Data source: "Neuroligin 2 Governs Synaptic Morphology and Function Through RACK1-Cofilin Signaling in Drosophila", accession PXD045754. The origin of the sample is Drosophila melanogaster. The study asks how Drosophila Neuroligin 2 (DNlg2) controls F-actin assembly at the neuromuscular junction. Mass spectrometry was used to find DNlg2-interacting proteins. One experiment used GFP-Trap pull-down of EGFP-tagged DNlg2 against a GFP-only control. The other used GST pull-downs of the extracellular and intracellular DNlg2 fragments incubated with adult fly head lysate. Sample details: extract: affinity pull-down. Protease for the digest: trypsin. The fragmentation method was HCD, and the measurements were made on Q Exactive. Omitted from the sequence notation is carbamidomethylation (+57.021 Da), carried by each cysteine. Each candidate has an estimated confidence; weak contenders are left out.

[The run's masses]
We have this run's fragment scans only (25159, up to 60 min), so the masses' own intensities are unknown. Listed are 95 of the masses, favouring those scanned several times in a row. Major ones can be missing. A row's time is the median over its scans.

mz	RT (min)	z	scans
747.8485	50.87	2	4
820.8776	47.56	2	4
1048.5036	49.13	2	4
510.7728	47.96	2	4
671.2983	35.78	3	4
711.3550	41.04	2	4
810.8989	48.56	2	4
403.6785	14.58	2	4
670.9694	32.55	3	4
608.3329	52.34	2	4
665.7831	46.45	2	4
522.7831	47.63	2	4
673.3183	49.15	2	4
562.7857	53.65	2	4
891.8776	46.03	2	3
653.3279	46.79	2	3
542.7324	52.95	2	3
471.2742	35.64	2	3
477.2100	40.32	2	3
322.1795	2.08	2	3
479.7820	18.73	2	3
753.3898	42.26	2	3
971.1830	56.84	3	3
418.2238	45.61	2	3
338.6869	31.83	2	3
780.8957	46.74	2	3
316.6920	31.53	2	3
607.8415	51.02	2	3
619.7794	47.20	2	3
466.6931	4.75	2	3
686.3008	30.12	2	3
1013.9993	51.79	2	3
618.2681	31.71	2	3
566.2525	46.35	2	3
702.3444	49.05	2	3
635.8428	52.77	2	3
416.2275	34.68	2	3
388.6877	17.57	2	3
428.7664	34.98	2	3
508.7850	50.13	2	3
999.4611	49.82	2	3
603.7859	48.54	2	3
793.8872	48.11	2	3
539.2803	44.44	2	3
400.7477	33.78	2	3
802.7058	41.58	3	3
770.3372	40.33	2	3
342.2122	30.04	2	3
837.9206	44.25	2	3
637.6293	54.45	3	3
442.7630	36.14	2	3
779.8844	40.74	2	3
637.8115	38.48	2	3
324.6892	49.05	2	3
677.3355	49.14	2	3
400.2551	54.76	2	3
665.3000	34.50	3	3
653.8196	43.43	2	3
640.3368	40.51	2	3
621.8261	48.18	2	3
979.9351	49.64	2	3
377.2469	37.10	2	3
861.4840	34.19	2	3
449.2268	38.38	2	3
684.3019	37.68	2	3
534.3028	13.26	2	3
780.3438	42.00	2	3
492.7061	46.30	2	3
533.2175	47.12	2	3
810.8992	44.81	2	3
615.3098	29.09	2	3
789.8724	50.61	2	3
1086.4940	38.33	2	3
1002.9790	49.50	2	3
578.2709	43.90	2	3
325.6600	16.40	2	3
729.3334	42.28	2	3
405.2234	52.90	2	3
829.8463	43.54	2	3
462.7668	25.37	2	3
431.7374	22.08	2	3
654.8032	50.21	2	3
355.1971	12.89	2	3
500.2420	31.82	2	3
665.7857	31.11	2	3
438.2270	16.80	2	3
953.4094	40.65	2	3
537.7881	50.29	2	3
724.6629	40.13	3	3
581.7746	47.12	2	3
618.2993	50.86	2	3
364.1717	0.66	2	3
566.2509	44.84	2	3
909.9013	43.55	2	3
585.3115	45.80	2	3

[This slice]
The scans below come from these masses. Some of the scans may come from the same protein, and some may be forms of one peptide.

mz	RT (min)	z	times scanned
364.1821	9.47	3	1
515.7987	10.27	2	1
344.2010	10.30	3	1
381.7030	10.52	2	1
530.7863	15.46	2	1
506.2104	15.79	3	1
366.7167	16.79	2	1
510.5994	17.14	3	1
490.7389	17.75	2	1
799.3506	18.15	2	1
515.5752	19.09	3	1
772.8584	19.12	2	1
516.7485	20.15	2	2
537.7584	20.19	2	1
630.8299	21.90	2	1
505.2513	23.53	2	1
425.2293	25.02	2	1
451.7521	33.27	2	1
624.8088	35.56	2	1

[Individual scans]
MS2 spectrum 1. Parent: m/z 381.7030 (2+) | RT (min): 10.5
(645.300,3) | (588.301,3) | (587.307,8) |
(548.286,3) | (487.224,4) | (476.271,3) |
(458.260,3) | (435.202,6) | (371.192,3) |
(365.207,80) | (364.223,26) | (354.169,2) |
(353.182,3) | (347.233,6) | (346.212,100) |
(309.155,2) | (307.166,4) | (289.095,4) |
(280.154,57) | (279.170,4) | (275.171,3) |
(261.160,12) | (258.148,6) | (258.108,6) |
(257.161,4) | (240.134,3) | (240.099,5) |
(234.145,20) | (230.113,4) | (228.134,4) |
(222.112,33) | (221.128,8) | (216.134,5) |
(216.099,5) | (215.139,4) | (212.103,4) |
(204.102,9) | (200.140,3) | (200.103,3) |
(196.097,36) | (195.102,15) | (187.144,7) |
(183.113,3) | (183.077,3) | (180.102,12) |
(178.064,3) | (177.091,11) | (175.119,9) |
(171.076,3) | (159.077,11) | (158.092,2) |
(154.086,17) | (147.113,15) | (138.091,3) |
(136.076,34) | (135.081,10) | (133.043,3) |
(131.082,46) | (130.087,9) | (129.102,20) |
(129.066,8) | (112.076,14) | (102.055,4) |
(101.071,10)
Peptide call: SAQELSK
Match confidence: very high
Close rivals: none in contention
Peak assignments: 101.071 (imm(Q)); 102.055 (imm(E)); 129.102 (y1-H2O); 130.087 (y1-NH3); 131.082 (a2); 147.113 (y1); 159.077 (b2); 216.134 (y2-H2O); 234.145 (y2); 347.233 (y3); 458.260 (y4-H2O); 476.271 (y4); 587.307 (y5-NH3)

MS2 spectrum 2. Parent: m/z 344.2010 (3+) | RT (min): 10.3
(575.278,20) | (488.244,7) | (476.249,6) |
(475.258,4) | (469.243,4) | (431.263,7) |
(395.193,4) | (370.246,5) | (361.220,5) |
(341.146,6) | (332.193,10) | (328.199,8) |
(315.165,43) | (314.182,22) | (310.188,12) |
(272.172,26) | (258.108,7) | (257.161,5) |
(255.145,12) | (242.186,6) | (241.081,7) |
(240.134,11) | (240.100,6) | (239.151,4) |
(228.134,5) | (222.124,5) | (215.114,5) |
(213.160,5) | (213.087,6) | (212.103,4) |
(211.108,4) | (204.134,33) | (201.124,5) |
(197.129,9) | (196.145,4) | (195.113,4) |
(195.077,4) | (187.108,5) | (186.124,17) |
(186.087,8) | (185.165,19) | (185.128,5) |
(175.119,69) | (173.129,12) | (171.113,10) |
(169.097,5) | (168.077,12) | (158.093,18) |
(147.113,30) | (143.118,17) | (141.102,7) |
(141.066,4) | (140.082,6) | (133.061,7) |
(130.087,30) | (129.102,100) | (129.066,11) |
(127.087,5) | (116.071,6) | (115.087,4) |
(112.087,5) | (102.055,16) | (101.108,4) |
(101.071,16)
Peptide call: LKQETVQGK
Match confidence: very high
Close rivals: none in contention
Peak assignments: 101.071 (imm(Q)); 101.108 (imm(K)); 102.055 (imm(E)); 129.102 (y1-H2O); 130.087 (y1-NH3); 147.113 (y1); 186.124 (y2-H2O); 187.108 (y2-NH3); 204.134 (y2); 242.186 (b2); 314.182 (y3-H2O); 315.165 (y3-NH3); 332.193 (y3); 370.246 (b3); 431.263 (y4)

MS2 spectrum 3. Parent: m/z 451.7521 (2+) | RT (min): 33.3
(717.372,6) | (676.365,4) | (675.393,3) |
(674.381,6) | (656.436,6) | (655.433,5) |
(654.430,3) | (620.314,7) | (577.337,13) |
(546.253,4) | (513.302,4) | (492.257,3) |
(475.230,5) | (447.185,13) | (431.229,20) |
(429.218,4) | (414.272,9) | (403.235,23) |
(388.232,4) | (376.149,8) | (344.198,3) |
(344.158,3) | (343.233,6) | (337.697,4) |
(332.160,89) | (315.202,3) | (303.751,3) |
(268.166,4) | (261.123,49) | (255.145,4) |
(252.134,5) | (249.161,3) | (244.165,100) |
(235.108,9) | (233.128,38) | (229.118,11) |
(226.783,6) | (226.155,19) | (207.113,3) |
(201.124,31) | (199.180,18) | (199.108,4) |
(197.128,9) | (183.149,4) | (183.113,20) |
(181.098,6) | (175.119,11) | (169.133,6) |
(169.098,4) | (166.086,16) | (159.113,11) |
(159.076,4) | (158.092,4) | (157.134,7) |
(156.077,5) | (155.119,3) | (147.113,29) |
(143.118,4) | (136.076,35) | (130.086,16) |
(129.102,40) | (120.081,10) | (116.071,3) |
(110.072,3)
Peptide call: IDPYAVPK
Match confidence: very high
Close rivals: none in contention
Peak assignments: 129.102 (y1-H2O); 130.086 (y1-NH3); 136.076 (imm(Y)); 147.113 (y1); 201.124 (a2); 226.155 (y2-H2O); 229.118 (b2); 244.165 (y2); 268.166 (internal AVP); 332.160 (internal PYA); 337.697 (y6²⁺); 343.233 (y3); 376.149 (internal DPY); 414.272 (y4); 431.229 (internal PYAV); 447.185 (internal DPYA); 577.337 (y5); 674.381 (y6)

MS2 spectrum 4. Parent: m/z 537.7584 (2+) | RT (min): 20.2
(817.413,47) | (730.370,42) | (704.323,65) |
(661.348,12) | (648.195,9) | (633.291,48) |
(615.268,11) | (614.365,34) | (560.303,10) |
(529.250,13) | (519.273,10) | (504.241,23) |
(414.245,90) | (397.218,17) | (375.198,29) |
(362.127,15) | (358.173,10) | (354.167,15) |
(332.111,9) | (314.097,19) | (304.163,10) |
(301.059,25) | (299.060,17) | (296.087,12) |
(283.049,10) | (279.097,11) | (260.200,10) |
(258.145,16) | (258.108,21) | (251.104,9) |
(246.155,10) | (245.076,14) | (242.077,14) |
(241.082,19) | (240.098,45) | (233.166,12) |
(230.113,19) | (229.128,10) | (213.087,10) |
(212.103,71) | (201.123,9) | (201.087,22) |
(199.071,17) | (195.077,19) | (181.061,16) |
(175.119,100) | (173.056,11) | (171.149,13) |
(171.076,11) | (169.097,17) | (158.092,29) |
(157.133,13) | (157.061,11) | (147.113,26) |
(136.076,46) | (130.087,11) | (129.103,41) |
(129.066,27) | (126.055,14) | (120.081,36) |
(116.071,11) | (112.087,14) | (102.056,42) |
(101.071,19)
Peptide call: QELAEEAER
Match confidence: very high
Close rivals: none in contention
Peak assignments: 101.071 (a1); 102.056 (imm(E)); 112.087 (imm(R-NH3)); 158.092 (y1-NH3); 175.119 (y1); 230.113 (a2); 240.098 (b2-H2O); 241.082 (b2-NH3); 258.108 (b2); 304.163 (y2); 354.167 (b3-NH3); 358.173 (y3-NH3); 375.198 (y3); 504.241 (y4); 529.250 (precursor-NH3²⁺); 615.268 (y5-H2O); 633.291 (y5); 704.323 (y6); 817.413 (y7)

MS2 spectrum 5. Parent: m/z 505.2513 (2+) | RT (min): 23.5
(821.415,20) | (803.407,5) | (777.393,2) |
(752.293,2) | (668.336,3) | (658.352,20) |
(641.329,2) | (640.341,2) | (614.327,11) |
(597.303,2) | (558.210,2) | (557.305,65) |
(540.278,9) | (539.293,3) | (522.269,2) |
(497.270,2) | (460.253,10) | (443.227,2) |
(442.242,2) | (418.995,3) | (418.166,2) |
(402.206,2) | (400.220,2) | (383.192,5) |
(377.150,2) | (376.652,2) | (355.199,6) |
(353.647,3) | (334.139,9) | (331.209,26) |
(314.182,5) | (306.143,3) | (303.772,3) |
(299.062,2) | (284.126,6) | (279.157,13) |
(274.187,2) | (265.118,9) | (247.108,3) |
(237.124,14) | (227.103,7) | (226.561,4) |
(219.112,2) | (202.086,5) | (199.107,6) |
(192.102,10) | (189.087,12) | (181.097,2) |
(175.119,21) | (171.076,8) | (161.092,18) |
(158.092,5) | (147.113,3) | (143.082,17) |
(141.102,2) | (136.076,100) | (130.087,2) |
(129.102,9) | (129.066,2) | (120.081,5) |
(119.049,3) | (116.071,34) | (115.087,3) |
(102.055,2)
Peptide call: STYTPEGVR
Match confidence: very high
Close rivals: none in contention
Peak assignments: 102.055 (imm(E)); 136.076 (imm(Y)); 158.092 (y1-NH3); 161.092 (a2); 171.076 (b2-H2O); 175.119 (y1); 181.097 (internal TP-H2O); 189.087 (b2); 199.107 (internal TP); 227.103 (internal PE); 237.124 (internal TY-CO); 247.108 (internal TY-H2O); 265.118 (internal TY); 274.187 (y2); 279.157 (y5²⁺); 284.126 (internal PEG); 314.182 (y3-NH3); 331.209 (y3); 334.139 (b3-H2O); 383.192 (internal PEGV); 402.206 (y7-H2O²⁺); 442.242 (y4-H2O); 443.227 (y4-NH3); 460.253 (y4); 539.293 (y5-H2O); 540.278 (y5-NH3); 557.305 (y5); 640.341 (y6-H2O); 641.329 (y6-NH3); 658.352 (y6); 803.407 (y7-H2O); 821.415 (y7)

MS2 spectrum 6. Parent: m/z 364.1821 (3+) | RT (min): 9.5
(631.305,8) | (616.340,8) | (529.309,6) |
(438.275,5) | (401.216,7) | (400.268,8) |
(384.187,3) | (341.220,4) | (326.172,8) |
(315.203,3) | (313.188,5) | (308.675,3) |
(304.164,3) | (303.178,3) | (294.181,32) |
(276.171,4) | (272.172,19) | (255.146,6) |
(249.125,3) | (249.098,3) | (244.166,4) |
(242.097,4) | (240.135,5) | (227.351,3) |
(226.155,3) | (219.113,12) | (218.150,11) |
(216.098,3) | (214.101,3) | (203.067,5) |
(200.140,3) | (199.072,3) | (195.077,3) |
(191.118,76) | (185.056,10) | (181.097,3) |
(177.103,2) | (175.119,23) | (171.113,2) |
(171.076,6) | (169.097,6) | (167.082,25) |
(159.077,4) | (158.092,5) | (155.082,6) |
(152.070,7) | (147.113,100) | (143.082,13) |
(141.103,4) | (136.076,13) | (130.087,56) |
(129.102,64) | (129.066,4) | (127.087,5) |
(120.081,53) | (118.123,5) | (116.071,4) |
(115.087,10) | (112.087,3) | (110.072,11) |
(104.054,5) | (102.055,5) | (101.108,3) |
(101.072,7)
Peptide call: QMNTSEKPR
Match confidence: high
Close rivals: none in contention
Peak assignments: 101.072 (a1); 101.108 (imm(K)); 102.055 (imm(E)); 104.054 (imm(M)); 112.087 (imm(R-NH3)); 158.092 (y1-NH3); 175.119 (y1); 242.097 (b2-H2O); 255.146 (y2-NH3); 272.172 (y2); 308.675 (y5²⁺); 400.268 (y3); 529.309 (y4); 616.340 (y5)

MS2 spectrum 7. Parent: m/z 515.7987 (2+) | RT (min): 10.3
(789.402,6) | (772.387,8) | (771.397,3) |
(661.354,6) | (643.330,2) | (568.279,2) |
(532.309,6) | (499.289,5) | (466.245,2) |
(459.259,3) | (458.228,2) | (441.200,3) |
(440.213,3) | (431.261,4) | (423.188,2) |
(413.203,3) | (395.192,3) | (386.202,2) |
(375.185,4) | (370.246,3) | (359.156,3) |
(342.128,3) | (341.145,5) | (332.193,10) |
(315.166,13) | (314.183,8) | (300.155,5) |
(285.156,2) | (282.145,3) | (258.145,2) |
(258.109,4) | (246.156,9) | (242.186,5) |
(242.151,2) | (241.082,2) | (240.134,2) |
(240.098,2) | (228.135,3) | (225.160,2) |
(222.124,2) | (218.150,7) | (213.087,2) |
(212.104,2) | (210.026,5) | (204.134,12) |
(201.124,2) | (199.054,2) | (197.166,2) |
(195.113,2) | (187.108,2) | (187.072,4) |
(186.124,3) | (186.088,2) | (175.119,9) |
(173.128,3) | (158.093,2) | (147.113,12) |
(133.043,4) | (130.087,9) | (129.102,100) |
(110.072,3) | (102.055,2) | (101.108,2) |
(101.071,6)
Same neutral mass as scan 2, at another charge and at about the same time. The peaks in common include scan 2's b2, b3, y1, y2, y3 and y4.
Peptide call: LKQETVQGK
Match confidence: very high
Close rivals: none in contention
Peak assignments: 101.071 (imm(Q)); 101.108 (imm(K)); 102.055 (imm(E)); 129.102 (y1-H2O); 130.087 (y1-NH3); 147.113 (y1); 186.124 (y2-H2O); 187.108 (y2-NH3); 204.134 (y2); 225.160 (b2-NH3); 242.186 (b2); 258.145 (y5-NH3²⁺); 285.156 (internal VQG); 314.183 (y3-H2O); 315.166 (y3-NH3); 332.193 (y3); 341.145 (internal QET-H2O); 359.156 (internal QET); 370.246 (b3); 386.202 (y7-H2O²⁺); 431.261 (y4); 458.228 (internal QETV); 459.259 (y8²⁺); 499.289 (b4); 532.309 (y5); 661.354 (y6); 771.397 (y7-H2O); 772.387 (y7-NH3); 789.402 (y7)

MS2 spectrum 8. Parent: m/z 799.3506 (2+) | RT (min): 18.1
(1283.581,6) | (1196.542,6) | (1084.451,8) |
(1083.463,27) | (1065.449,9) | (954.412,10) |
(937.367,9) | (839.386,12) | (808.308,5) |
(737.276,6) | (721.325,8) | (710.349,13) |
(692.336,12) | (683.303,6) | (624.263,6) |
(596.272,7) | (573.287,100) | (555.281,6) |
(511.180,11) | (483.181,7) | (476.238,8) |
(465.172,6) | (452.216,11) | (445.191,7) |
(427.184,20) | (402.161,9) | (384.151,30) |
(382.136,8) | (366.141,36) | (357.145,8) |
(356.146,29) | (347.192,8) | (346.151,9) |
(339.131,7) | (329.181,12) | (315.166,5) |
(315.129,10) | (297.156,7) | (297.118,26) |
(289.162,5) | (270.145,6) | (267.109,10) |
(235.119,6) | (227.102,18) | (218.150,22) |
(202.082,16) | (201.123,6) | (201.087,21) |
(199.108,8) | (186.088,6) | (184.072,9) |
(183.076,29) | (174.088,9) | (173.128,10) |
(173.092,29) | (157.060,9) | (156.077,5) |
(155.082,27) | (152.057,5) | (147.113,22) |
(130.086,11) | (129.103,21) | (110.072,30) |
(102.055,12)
Peptide call: EANSIEDEHPEEAK
Match confidence: very high
Close rivals: none in contention
Peak assignments: 102.055 (a1); 110.072 (imm(H)); 129.103 (y1-H2O); 130.086 (y1-NH3); 147.113 (y1); 173.092 (a2); 174.088 (internal NS-CO); 183.076 (b2-H2O); 184.072 (internal NS-H2O); 186.088 (internal AN); 199.108 (internal PE-CO); 201.087 (b2); 201.123 (y2-NH3); 202.082 (internal NS); 218.150 (y2); 227.102 (internal PE); 235.119 (internal HP); 267.109 (internal EH); 297.118 (b3-H2O); 297.156 (internal NSI-H2O); 315.129 (b3); 315.166 (internal NSI); 329.181 (y3-H2O); 347.192 (y3); 356.146 (internal PEE); 382.136 (internal DEH); 384.151 (b4-H2O); 402.161 (b4); 427.184 (internal PEEA); 445.191 (internal SIED); 476.238 (y4); 511.180 (internal EDEH); 555.281 (y5-H2O); 573.287 (y5); 692.336 (y6-H2O); 710.349 (y6); 839.386 (y7); 954.412 (y8); 1065.449 (y9-H2O); 1083.463 (y9); 1196.542 (y10); 1283.581 (y11)

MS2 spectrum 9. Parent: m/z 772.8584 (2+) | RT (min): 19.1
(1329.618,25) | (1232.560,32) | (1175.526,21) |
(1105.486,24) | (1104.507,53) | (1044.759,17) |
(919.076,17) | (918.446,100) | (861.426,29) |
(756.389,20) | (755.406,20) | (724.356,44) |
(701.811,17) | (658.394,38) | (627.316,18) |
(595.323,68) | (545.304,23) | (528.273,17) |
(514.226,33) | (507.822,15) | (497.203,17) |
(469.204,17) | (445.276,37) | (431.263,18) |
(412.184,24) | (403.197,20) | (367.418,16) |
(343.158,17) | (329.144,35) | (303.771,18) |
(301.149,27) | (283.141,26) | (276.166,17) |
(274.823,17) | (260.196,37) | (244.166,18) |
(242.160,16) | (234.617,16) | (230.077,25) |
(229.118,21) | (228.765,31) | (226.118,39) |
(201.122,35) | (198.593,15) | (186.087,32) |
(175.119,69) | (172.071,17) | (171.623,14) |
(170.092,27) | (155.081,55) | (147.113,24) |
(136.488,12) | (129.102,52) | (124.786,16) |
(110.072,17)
Peptide call: GGTPGAGEGHEGYVTR
Match confidence: very high
Close rivals: none in contention
Peak assignments: 110.072 (imm(H)); 175.119 (y1); 186.087 (internal GAG); 226.118 (internal PGA); 276.166 (y2); 283.141 (internal PGAG); 412.184 (internal PGAGE); 469.204 (internal PGAGEG); 595.323 (y5); 724.356 (y6); 861.426 (y7); 918.446 (y8); 1104.507 (y10); 1175.526 (y11); 1232.560 (y12); 1329.618 (y13)

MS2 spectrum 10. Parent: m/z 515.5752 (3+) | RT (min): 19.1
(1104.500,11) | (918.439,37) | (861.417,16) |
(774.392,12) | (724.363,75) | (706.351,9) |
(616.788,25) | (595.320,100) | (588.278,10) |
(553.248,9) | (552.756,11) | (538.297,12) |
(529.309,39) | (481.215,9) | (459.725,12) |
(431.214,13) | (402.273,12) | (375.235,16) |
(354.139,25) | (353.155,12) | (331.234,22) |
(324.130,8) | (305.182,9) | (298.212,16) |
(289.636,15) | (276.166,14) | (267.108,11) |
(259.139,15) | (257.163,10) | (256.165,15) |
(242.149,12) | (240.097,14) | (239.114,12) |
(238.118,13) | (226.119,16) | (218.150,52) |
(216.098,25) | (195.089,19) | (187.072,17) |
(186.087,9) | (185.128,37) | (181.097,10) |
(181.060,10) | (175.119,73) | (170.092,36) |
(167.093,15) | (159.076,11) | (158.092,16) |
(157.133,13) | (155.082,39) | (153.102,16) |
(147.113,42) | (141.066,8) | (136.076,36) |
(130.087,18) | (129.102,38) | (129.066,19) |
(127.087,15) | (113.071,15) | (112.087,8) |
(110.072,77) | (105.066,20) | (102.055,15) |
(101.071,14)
Same neutral mass as scan 9, in a different charge state and at about the same time. Recurring here: that scan's y1, y2, y5, y6, y7, y8 and y10.
Peptide call: GGTPGAGEGHEGYVTR
Match confidence: very high
Close rivals: none in contention
Peak assignments: 101.071 (internal GA-CO); 102.055 (imm(E)); 110.072 (imm(H)); 112.087 (imm(R-NH3)); 127.087 (internal PG-CO); 129.066 (internal GA); 136.076 (imm(Y)); 141.066 (internal GT-H2O); 155.082 (internal PG); 158.092 (y1-NH3); 159.076 (internal GT); 167.093 (internal GH-CO); 175.119 (y1); 186.087 (internal GAG); 187.072 (internal GE); 195.089 (internal GH); 216.098 (b3); 226.119 (internal PGA); 239.114 (internal HE-CO); 259.139 (y2-NH3); 267.108 (internal HE); 276.166 (y2); 324.130 (internal EGH); 375.235 (y3); 431.214 (y7²⁺); 459.725 (y8²⁺); 538.297 (y4); 552.756 (y10²⁺); 588.278 (y11²⁺); 595.320 (y5); 616.788 (y12²⁺); 706.351 (y6-H2O); 724.363 (y6); 861.417 (y7); 918.439 (y8); 1104.500 (y10)

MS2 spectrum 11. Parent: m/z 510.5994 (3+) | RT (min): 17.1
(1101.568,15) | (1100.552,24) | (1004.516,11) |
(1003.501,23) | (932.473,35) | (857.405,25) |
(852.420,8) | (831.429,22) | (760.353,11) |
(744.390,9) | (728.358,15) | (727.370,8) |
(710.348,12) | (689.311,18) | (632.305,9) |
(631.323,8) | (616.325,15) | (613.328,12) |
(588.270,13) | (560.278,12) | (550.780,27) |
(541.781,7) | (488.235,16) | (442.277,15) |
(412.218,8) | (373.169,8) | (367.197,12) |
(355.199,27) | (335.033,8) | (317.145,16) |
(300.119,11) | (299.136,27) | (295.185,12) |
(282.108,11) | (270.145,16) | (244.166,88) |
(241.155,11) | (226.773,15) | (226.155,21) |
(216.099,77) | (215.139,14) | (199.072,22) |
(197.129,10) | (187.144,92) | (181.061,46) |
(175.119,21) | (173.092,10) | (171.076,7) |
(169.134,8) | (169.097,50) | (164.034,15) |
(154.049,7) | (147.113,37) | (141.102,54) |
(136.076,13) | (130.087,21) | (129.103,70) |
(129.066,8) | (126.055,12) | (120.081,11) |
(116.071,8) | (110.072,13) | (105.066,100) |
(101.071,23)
Peptide call: SQTLPATSQKDEPK
Match confidence: very high
Close rivals: none in contention
Peak assignments: 101.071 (imm(Q)); 129.103 (y1-H2O); 130.087 (y1-NH3); 147.113 (y1); 199.072 (b2-NH3); 216.099 (b2); 226.155 (y2-H2O); 244.166 (y2); 270.145 (internal PAT); 299.136 (b3-H2O); 300.119 (b3-NH3); 317.145 (b3); 355.199 (y3-H2O); 373.169 (internal KDE); 412.218 (b4-H2O); 488.235 (y4); 541.781 (y10-H2O²⁺); 550.780 (y10²⁺); 613.328 (internal PATSQK); 616.325 (y5); 727.370 (y6-NH3); 744.390 (y6); 831.429 (y7); 932.473 (y8); 1003.501 (y9); 1100.552 (y10)

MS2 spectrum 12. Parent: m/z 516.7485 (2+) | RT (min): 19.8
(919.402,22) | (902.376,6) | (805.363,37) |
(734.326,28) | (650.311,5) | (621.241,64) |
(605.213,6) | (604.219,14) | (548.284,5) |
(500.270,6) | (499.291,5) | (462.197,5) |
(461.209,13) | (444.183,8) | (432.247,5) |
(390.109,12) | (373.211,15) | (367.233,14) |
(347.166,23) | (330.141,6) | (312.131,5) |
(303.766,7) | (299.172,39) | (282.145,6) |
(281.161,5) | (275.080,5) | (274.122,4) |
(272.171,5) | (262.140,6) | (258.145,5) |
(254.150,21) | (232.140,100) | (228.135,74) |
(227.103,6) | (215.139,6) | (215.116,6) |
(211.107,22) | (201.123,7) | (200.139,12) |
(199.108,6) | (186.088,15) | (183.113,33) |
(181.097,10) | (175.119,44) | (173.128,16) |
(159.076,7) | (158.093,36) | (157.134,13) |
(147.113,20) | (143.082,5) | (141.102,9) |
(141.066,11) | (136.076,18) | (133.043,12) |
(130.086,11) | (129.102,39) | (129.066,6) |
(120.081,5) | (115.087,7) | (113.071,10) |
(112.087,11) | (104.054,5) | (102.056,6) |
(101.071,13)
Peptide call: INAICNN(deam)GR
Match confidence: very high
Close rivals: none in contention
Peak assignments: 112.087 (imm(R-NH3)); 133.043 (imm(C(cam))); 158.093 (y1-NH3); 175.119 (y1); 186.088 (internal NA); 200.139 (a2); 211.107 (b2-NH3); 215.116 (y2-NH3); 228.135 (b2); 232.140 (y2); 274.122 (internal IC); 275.080 (internal CN); 281.161 (b3-H2O); 282.145 (b3-NH3); 299.172 (b3); 330.141 (y3-NH3); 347.166 (y3); 390.109 (internal CNN(deam)); 444.183 (y4-NH3); 461.209 (y4); 604.219 (y5-NH3); 621.241 (y5); 734.326 (y6); 805.363 (y7); 902.376 (y8-NH3); 919.402 (y8)

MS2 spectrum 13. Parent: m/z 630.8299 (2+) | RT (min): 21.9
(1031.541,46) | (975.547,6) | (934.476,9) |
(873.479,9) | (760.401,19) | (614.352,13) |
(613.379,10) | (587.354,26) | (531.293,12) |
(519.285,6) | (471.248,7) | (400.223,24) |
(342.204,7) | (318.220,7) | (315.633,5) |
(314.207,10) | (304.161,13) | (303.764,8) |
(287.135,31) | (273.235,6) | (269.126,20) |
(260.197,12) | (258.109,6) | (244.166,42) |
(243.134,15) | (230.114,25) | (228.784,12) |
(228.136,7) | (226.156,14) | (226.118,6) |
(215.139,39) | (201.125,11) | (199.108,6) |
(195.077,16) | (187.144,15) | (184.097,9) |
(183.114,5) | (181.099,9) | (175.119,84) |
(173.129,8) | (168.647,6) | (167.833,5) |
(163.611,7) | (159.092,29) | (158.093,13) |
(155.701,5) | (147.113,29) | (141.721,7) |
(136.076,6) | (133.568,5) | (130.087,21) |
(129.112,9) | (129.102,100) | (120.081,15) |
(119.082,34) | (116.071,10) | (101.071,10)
Peptide call: TQGTLQTVQER
Match confidence: very high
Close rivals: none in contention
Peak assignments: 101.071 (imm(Q)); 129.112 (imm(R)); 158.093 (y1-NH3); 175.119 (y1); 230.114 (b2); 269.126 (b3-H2O); 287.135 (b3); 304.161 (y2); 531.293 (y4); 760.401 (y6); 873.479 (y7); 1031.541 (y9)

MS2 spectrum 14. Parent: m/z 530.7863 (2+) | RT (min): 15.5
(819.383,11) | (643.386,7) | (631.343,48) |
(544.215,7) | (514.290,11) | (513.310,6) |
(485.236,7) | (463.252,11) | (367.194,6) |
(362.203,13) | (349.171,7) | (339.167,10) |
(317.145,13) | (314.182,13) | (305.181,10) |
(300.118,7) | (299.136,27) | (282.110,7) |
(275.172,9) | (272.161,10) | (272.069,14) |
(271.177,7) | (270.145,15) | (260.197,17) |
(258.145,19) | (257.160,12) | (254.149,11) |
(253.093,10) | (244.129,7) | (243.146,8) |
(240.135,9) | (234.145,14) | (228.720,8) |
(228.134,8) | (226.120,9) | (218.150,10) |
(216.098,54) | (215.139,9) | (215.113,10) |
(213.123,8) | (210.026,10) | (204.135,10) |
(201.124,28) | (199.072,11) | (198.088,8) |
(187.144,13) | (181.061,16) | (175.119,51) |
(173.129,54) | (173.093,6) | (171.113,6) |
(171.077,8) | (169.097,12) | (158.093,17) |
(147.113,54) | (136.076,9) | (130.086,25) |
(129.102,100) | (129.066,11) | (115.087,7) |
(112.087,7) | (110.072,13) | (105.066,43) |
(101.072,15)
Relative to scan 11, the neutral mass is about 469.22 Da lighter. Recurring here: scan 11's b2, b3 and y1. Shifted by that mass: scan 11's y6 to 275.172 (y2 here), y7 to 362.203 (y3 here), y8 to 463.252 (y4 here), y10 to 631.343 (y6 here).
Peptide call: SQTLPATSQK
Match confidence: very high
Close rivals: none in contention
Peak assignments: 101.072 (imm(Q)); 129.102 (y1-H2O); 130.086 (y1-NH3); 147.113 (y1); 198.088 (b2-H2O); 199.072 (b2-NH3); 216.098 (b2); 257.160 (y2-H2O); 258.145 (y2-NH3); 270.145 (internal PAT); 275.172 (y2); 299.136 (b3-H2O); 300.118 (b3-NH3); 317.145 (b3); 362.203 (y3); 463.252 (y4); 485.236 (internal PATSQ); 631.343 (y6)

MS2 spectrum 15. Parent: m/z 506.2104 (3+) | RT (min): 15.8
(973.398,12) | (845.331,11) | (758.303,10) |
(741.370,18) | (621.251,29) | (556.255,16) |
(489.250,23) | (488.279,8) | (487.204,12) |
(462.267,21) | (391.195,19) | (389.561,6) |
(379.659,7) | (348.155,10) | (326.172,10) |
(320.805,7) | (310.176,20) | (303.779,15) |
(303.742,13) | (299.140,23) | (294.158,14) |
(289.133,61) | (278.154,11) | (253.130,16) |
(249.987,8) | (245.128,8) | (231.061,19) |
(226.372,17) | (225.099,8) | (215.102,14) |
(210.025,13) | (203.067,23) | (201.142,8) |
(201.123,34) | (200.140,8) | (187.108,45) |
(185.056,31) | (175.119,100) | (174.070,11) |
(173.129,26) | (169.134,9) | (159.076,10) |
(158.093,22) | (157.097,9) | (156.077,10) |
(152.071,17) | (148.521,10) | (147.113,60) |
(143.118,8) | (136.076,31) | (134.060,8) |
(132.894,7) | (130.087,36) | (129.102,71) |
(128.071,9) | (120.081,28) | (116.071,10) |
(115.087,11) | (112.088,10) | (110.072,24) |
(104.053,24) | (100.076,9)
Peptide call: DDVDVGASHDDSER
Match confidence: very high
Close rivals: none in contention
Peak assignments: 110.072 (imm(H)); 112.088 (imm(R-NH3)); 158.093 (y1-NH3); 175.119 (y1); 203.067 (a2); 231.061 (b2); 379.659 (y6²⁺); 391.195 (y3); 487.204 (y9²⁺); 621.251 (y5); 758.303 (y6); 845.331 (y7); 973.398 (y9)

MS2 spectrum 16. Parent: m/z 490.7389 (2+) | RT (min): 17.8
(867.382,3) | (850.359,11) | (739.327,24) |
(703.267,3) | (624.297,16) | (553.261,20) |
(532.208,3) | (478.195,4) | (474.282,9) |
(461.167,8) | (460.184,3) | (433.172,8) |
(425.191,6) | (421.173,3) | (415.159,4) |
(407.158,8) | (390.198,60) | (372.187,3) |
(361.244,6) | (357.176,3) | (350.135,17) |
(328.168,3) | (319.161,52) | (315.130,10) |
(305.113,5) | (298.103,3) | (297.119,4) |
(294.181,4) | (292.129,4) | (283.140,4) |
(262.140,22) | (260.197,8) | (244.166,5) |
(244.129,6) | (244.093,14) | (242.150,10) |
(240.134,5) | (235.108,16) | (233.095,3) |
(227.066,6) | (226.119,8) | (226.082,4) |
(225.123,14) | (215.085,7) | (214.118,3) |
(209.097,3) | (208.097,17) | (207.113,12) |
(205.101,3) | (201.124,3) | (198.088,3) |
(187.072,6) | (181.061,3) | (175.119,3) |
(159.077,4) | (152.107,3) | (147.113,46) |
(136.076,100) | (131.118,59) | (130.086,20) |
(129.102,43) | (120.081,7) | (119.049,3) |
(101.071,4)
Peptide call: LQDAYAGDK
Match confidence: very high
Close rivals: none in contention
Peak assignments: 101.071 (imm(Q)); 129.102 (y1-H2O); 130.086 (y1-NH3); 136.076 (imm(Y)); 147.113 (y1); 159.077 (internal DA-CO); 187.072 (internal DA); 207.113 (internal AY-CO); 225.123 (b2-NH3); 235.108 (internal AY); 242.150 (b2); 244.093 (internal QD); 244.129 (y2-H2O); 262.140 (y2); 292.129 (internal YAG); 315.130 (internal QDA); 319.161 (y3); 350.135 (internal DAY); 357.176 (b3); 372.187 (y4-H2O); 390.198 (y4); 407.158 (internal YAGD); 421.173 (internal DAYA); 425.191 (y8-H2O²⁺); 478.195 (internal QDAY); 553.261 (y5); 624.297 (y6); 739.327 (y7); 850.359 (y8-NH3); 867.382 (y8)

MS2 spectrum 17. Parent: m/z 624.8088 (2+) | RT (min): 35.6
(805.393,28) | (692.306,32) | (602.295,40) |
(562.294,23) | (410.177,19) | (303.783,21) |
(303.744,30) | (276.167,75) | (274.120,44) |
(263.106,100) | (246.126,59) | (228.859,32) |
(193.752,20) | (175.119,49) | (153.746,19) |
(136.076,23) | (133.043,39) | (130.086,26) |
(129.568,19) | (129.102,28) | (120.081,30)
Peptide call: unassigned

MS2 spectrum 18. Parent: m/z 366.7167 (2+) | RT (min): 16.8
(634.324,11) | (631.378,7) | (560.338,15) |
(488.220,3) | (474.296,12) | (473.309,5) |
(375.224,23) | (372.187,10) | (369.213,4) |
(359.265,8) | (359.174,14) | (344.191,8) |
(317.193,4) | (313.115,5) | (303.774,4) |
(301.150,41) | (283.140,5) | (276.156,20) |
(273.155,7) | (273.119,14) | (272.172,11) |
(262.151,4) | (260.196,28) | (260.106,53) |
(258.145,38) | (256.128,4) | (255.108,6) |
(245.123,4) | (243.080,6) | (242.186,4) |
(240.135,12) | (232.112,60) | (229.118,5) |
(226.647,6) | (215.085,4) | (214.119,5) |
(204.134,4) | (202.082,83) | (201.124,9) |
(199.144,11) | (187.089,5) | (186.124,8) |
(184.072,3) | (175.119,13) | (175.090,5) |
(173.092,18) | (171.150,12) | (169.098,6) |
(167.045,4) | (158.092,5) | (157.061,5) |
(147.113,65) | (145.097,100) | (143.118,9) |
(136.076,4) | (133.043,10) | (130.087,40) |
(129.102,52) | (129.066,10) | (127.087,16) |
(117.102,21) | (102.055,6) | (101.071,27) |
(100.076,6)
Peptide call: TASNVLK
Match confidence: very high
Close rivals: none in contention
Peak assignments: 129.102 (y1-H2O); 130.087 (y1-NH3); 145.097 (a2); 147.113 (y1); 173.092 (b2); 242.186 (y2-H2O); 255.108 (internal ASN-H2O); 260.196 (y2); 273.119 (internal ASN); 283.140 (internal SNV-H2O); 301.150 (internal SNV); 359.265 (y3); 372.187 (internal ASNV); 473.309 (y4); 560.338 (y5); 631.378 (y6)

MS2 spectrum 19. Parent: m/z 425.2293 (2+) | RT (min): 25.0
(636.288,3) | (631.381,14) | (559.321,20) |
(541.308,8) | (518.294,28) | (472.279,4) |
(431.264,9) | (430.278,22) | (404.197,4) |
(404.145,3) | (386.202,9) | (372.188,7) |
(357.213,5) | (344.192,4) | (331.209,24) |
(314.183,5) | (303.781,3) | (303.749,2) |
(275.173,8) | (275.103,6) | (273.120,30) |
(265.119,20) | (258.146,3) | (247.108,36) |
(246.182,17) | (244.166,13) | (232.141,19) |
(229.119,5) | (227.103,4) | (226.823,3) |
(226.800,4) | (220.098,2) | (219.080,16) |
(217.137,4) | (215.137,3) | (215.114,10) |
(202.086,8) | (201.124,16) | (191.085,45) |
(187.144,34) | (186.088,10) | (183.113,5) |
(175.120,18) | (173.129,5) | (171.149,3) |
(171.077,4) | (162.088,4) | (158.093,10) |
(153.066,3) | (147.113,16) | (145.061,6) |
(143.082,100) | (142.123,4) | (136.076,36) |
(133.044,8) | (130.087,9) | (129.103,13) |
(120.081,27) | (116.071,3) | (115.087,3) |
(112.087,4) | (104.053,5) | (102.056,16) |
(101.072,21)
Peptide call: SMISGQVK
Match confidence: very high
Close rivals: none in contention
Peak assignments: 101.072 (imm(Q)); 104.053 (imm(M)); 129.103 (y1-H2O); 130.087 (y1-NH3); 147.113 (y1); 191.085 (a2); 219.080 (b2); 246.182 (y2); 258.146 (internal ISG); 273.120 (internal SGQ); 357.213 (y3-NH3); 372.188 (internal SGQV); 386.202 (internal ISGQ); 431.264 (y4); 518.294 (y5); 631.381 (y6)

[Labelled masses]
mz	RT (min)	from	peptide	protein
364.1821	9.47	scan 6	QMNTSEKPR	beta-Spec
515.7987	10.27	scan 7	LKQETVQGK	beta-Spec
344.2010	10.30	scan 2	LKQETVQGK	beta-Spec
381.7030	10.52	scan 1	SAQELSK	beta-Spec
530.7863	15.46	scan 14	SQTLPATSQK	beta-Spec
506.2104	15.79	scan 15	DDVDVGASHDDSER	beta-Spec
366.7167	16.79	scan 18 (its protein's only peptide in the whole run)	TASNVLK	Naxd (rests on one peptide)
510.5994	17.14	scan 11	SQTLPATSQKDEPK	beta-Spec
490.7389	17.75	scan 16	LQDAYAGDK	beta-Spec
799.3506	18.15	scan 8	EANSIEDEHPEEAK	beta-Spec
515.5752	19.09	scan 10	GGTPGAGEGHEGYVTR	beta-Spec
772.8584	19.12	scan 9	GGTPGAGEGHEGYVTR	beta-Spec
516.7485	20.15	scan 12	INAICNN(deam)GR	beta-Spec
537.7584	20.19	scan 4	QELAEEAER	beta-Spec
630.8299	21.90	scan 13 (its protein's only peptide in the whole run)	TQGTLQTVQER	brp (rests on one peptide)
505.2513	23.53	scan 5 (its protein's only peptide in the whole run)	STYTPEGVR	GH25158p (Q9VF46) (rests on one peptide)
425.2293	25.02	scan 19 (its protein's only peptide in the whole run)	SMISGQVK	CREG (rests on one peptide)
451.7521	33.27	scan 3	IDPYAVPK	Pect
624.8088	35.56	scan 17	unknown	-

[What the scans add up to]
- Scans 1, 2, 4, 6, 7, 8, 9, 10, 11, 12, 14, 15 and 16: 11 peptides of Spectrin beta chain (beta-Spec, Q00963). These scans cover residues 276-284, 1015-1028, 1336-1342, 1543-1551, 1871-1879, 1934-1942, 2092-2100, 2127-2156 and 2268-2281 of its 2291 residues.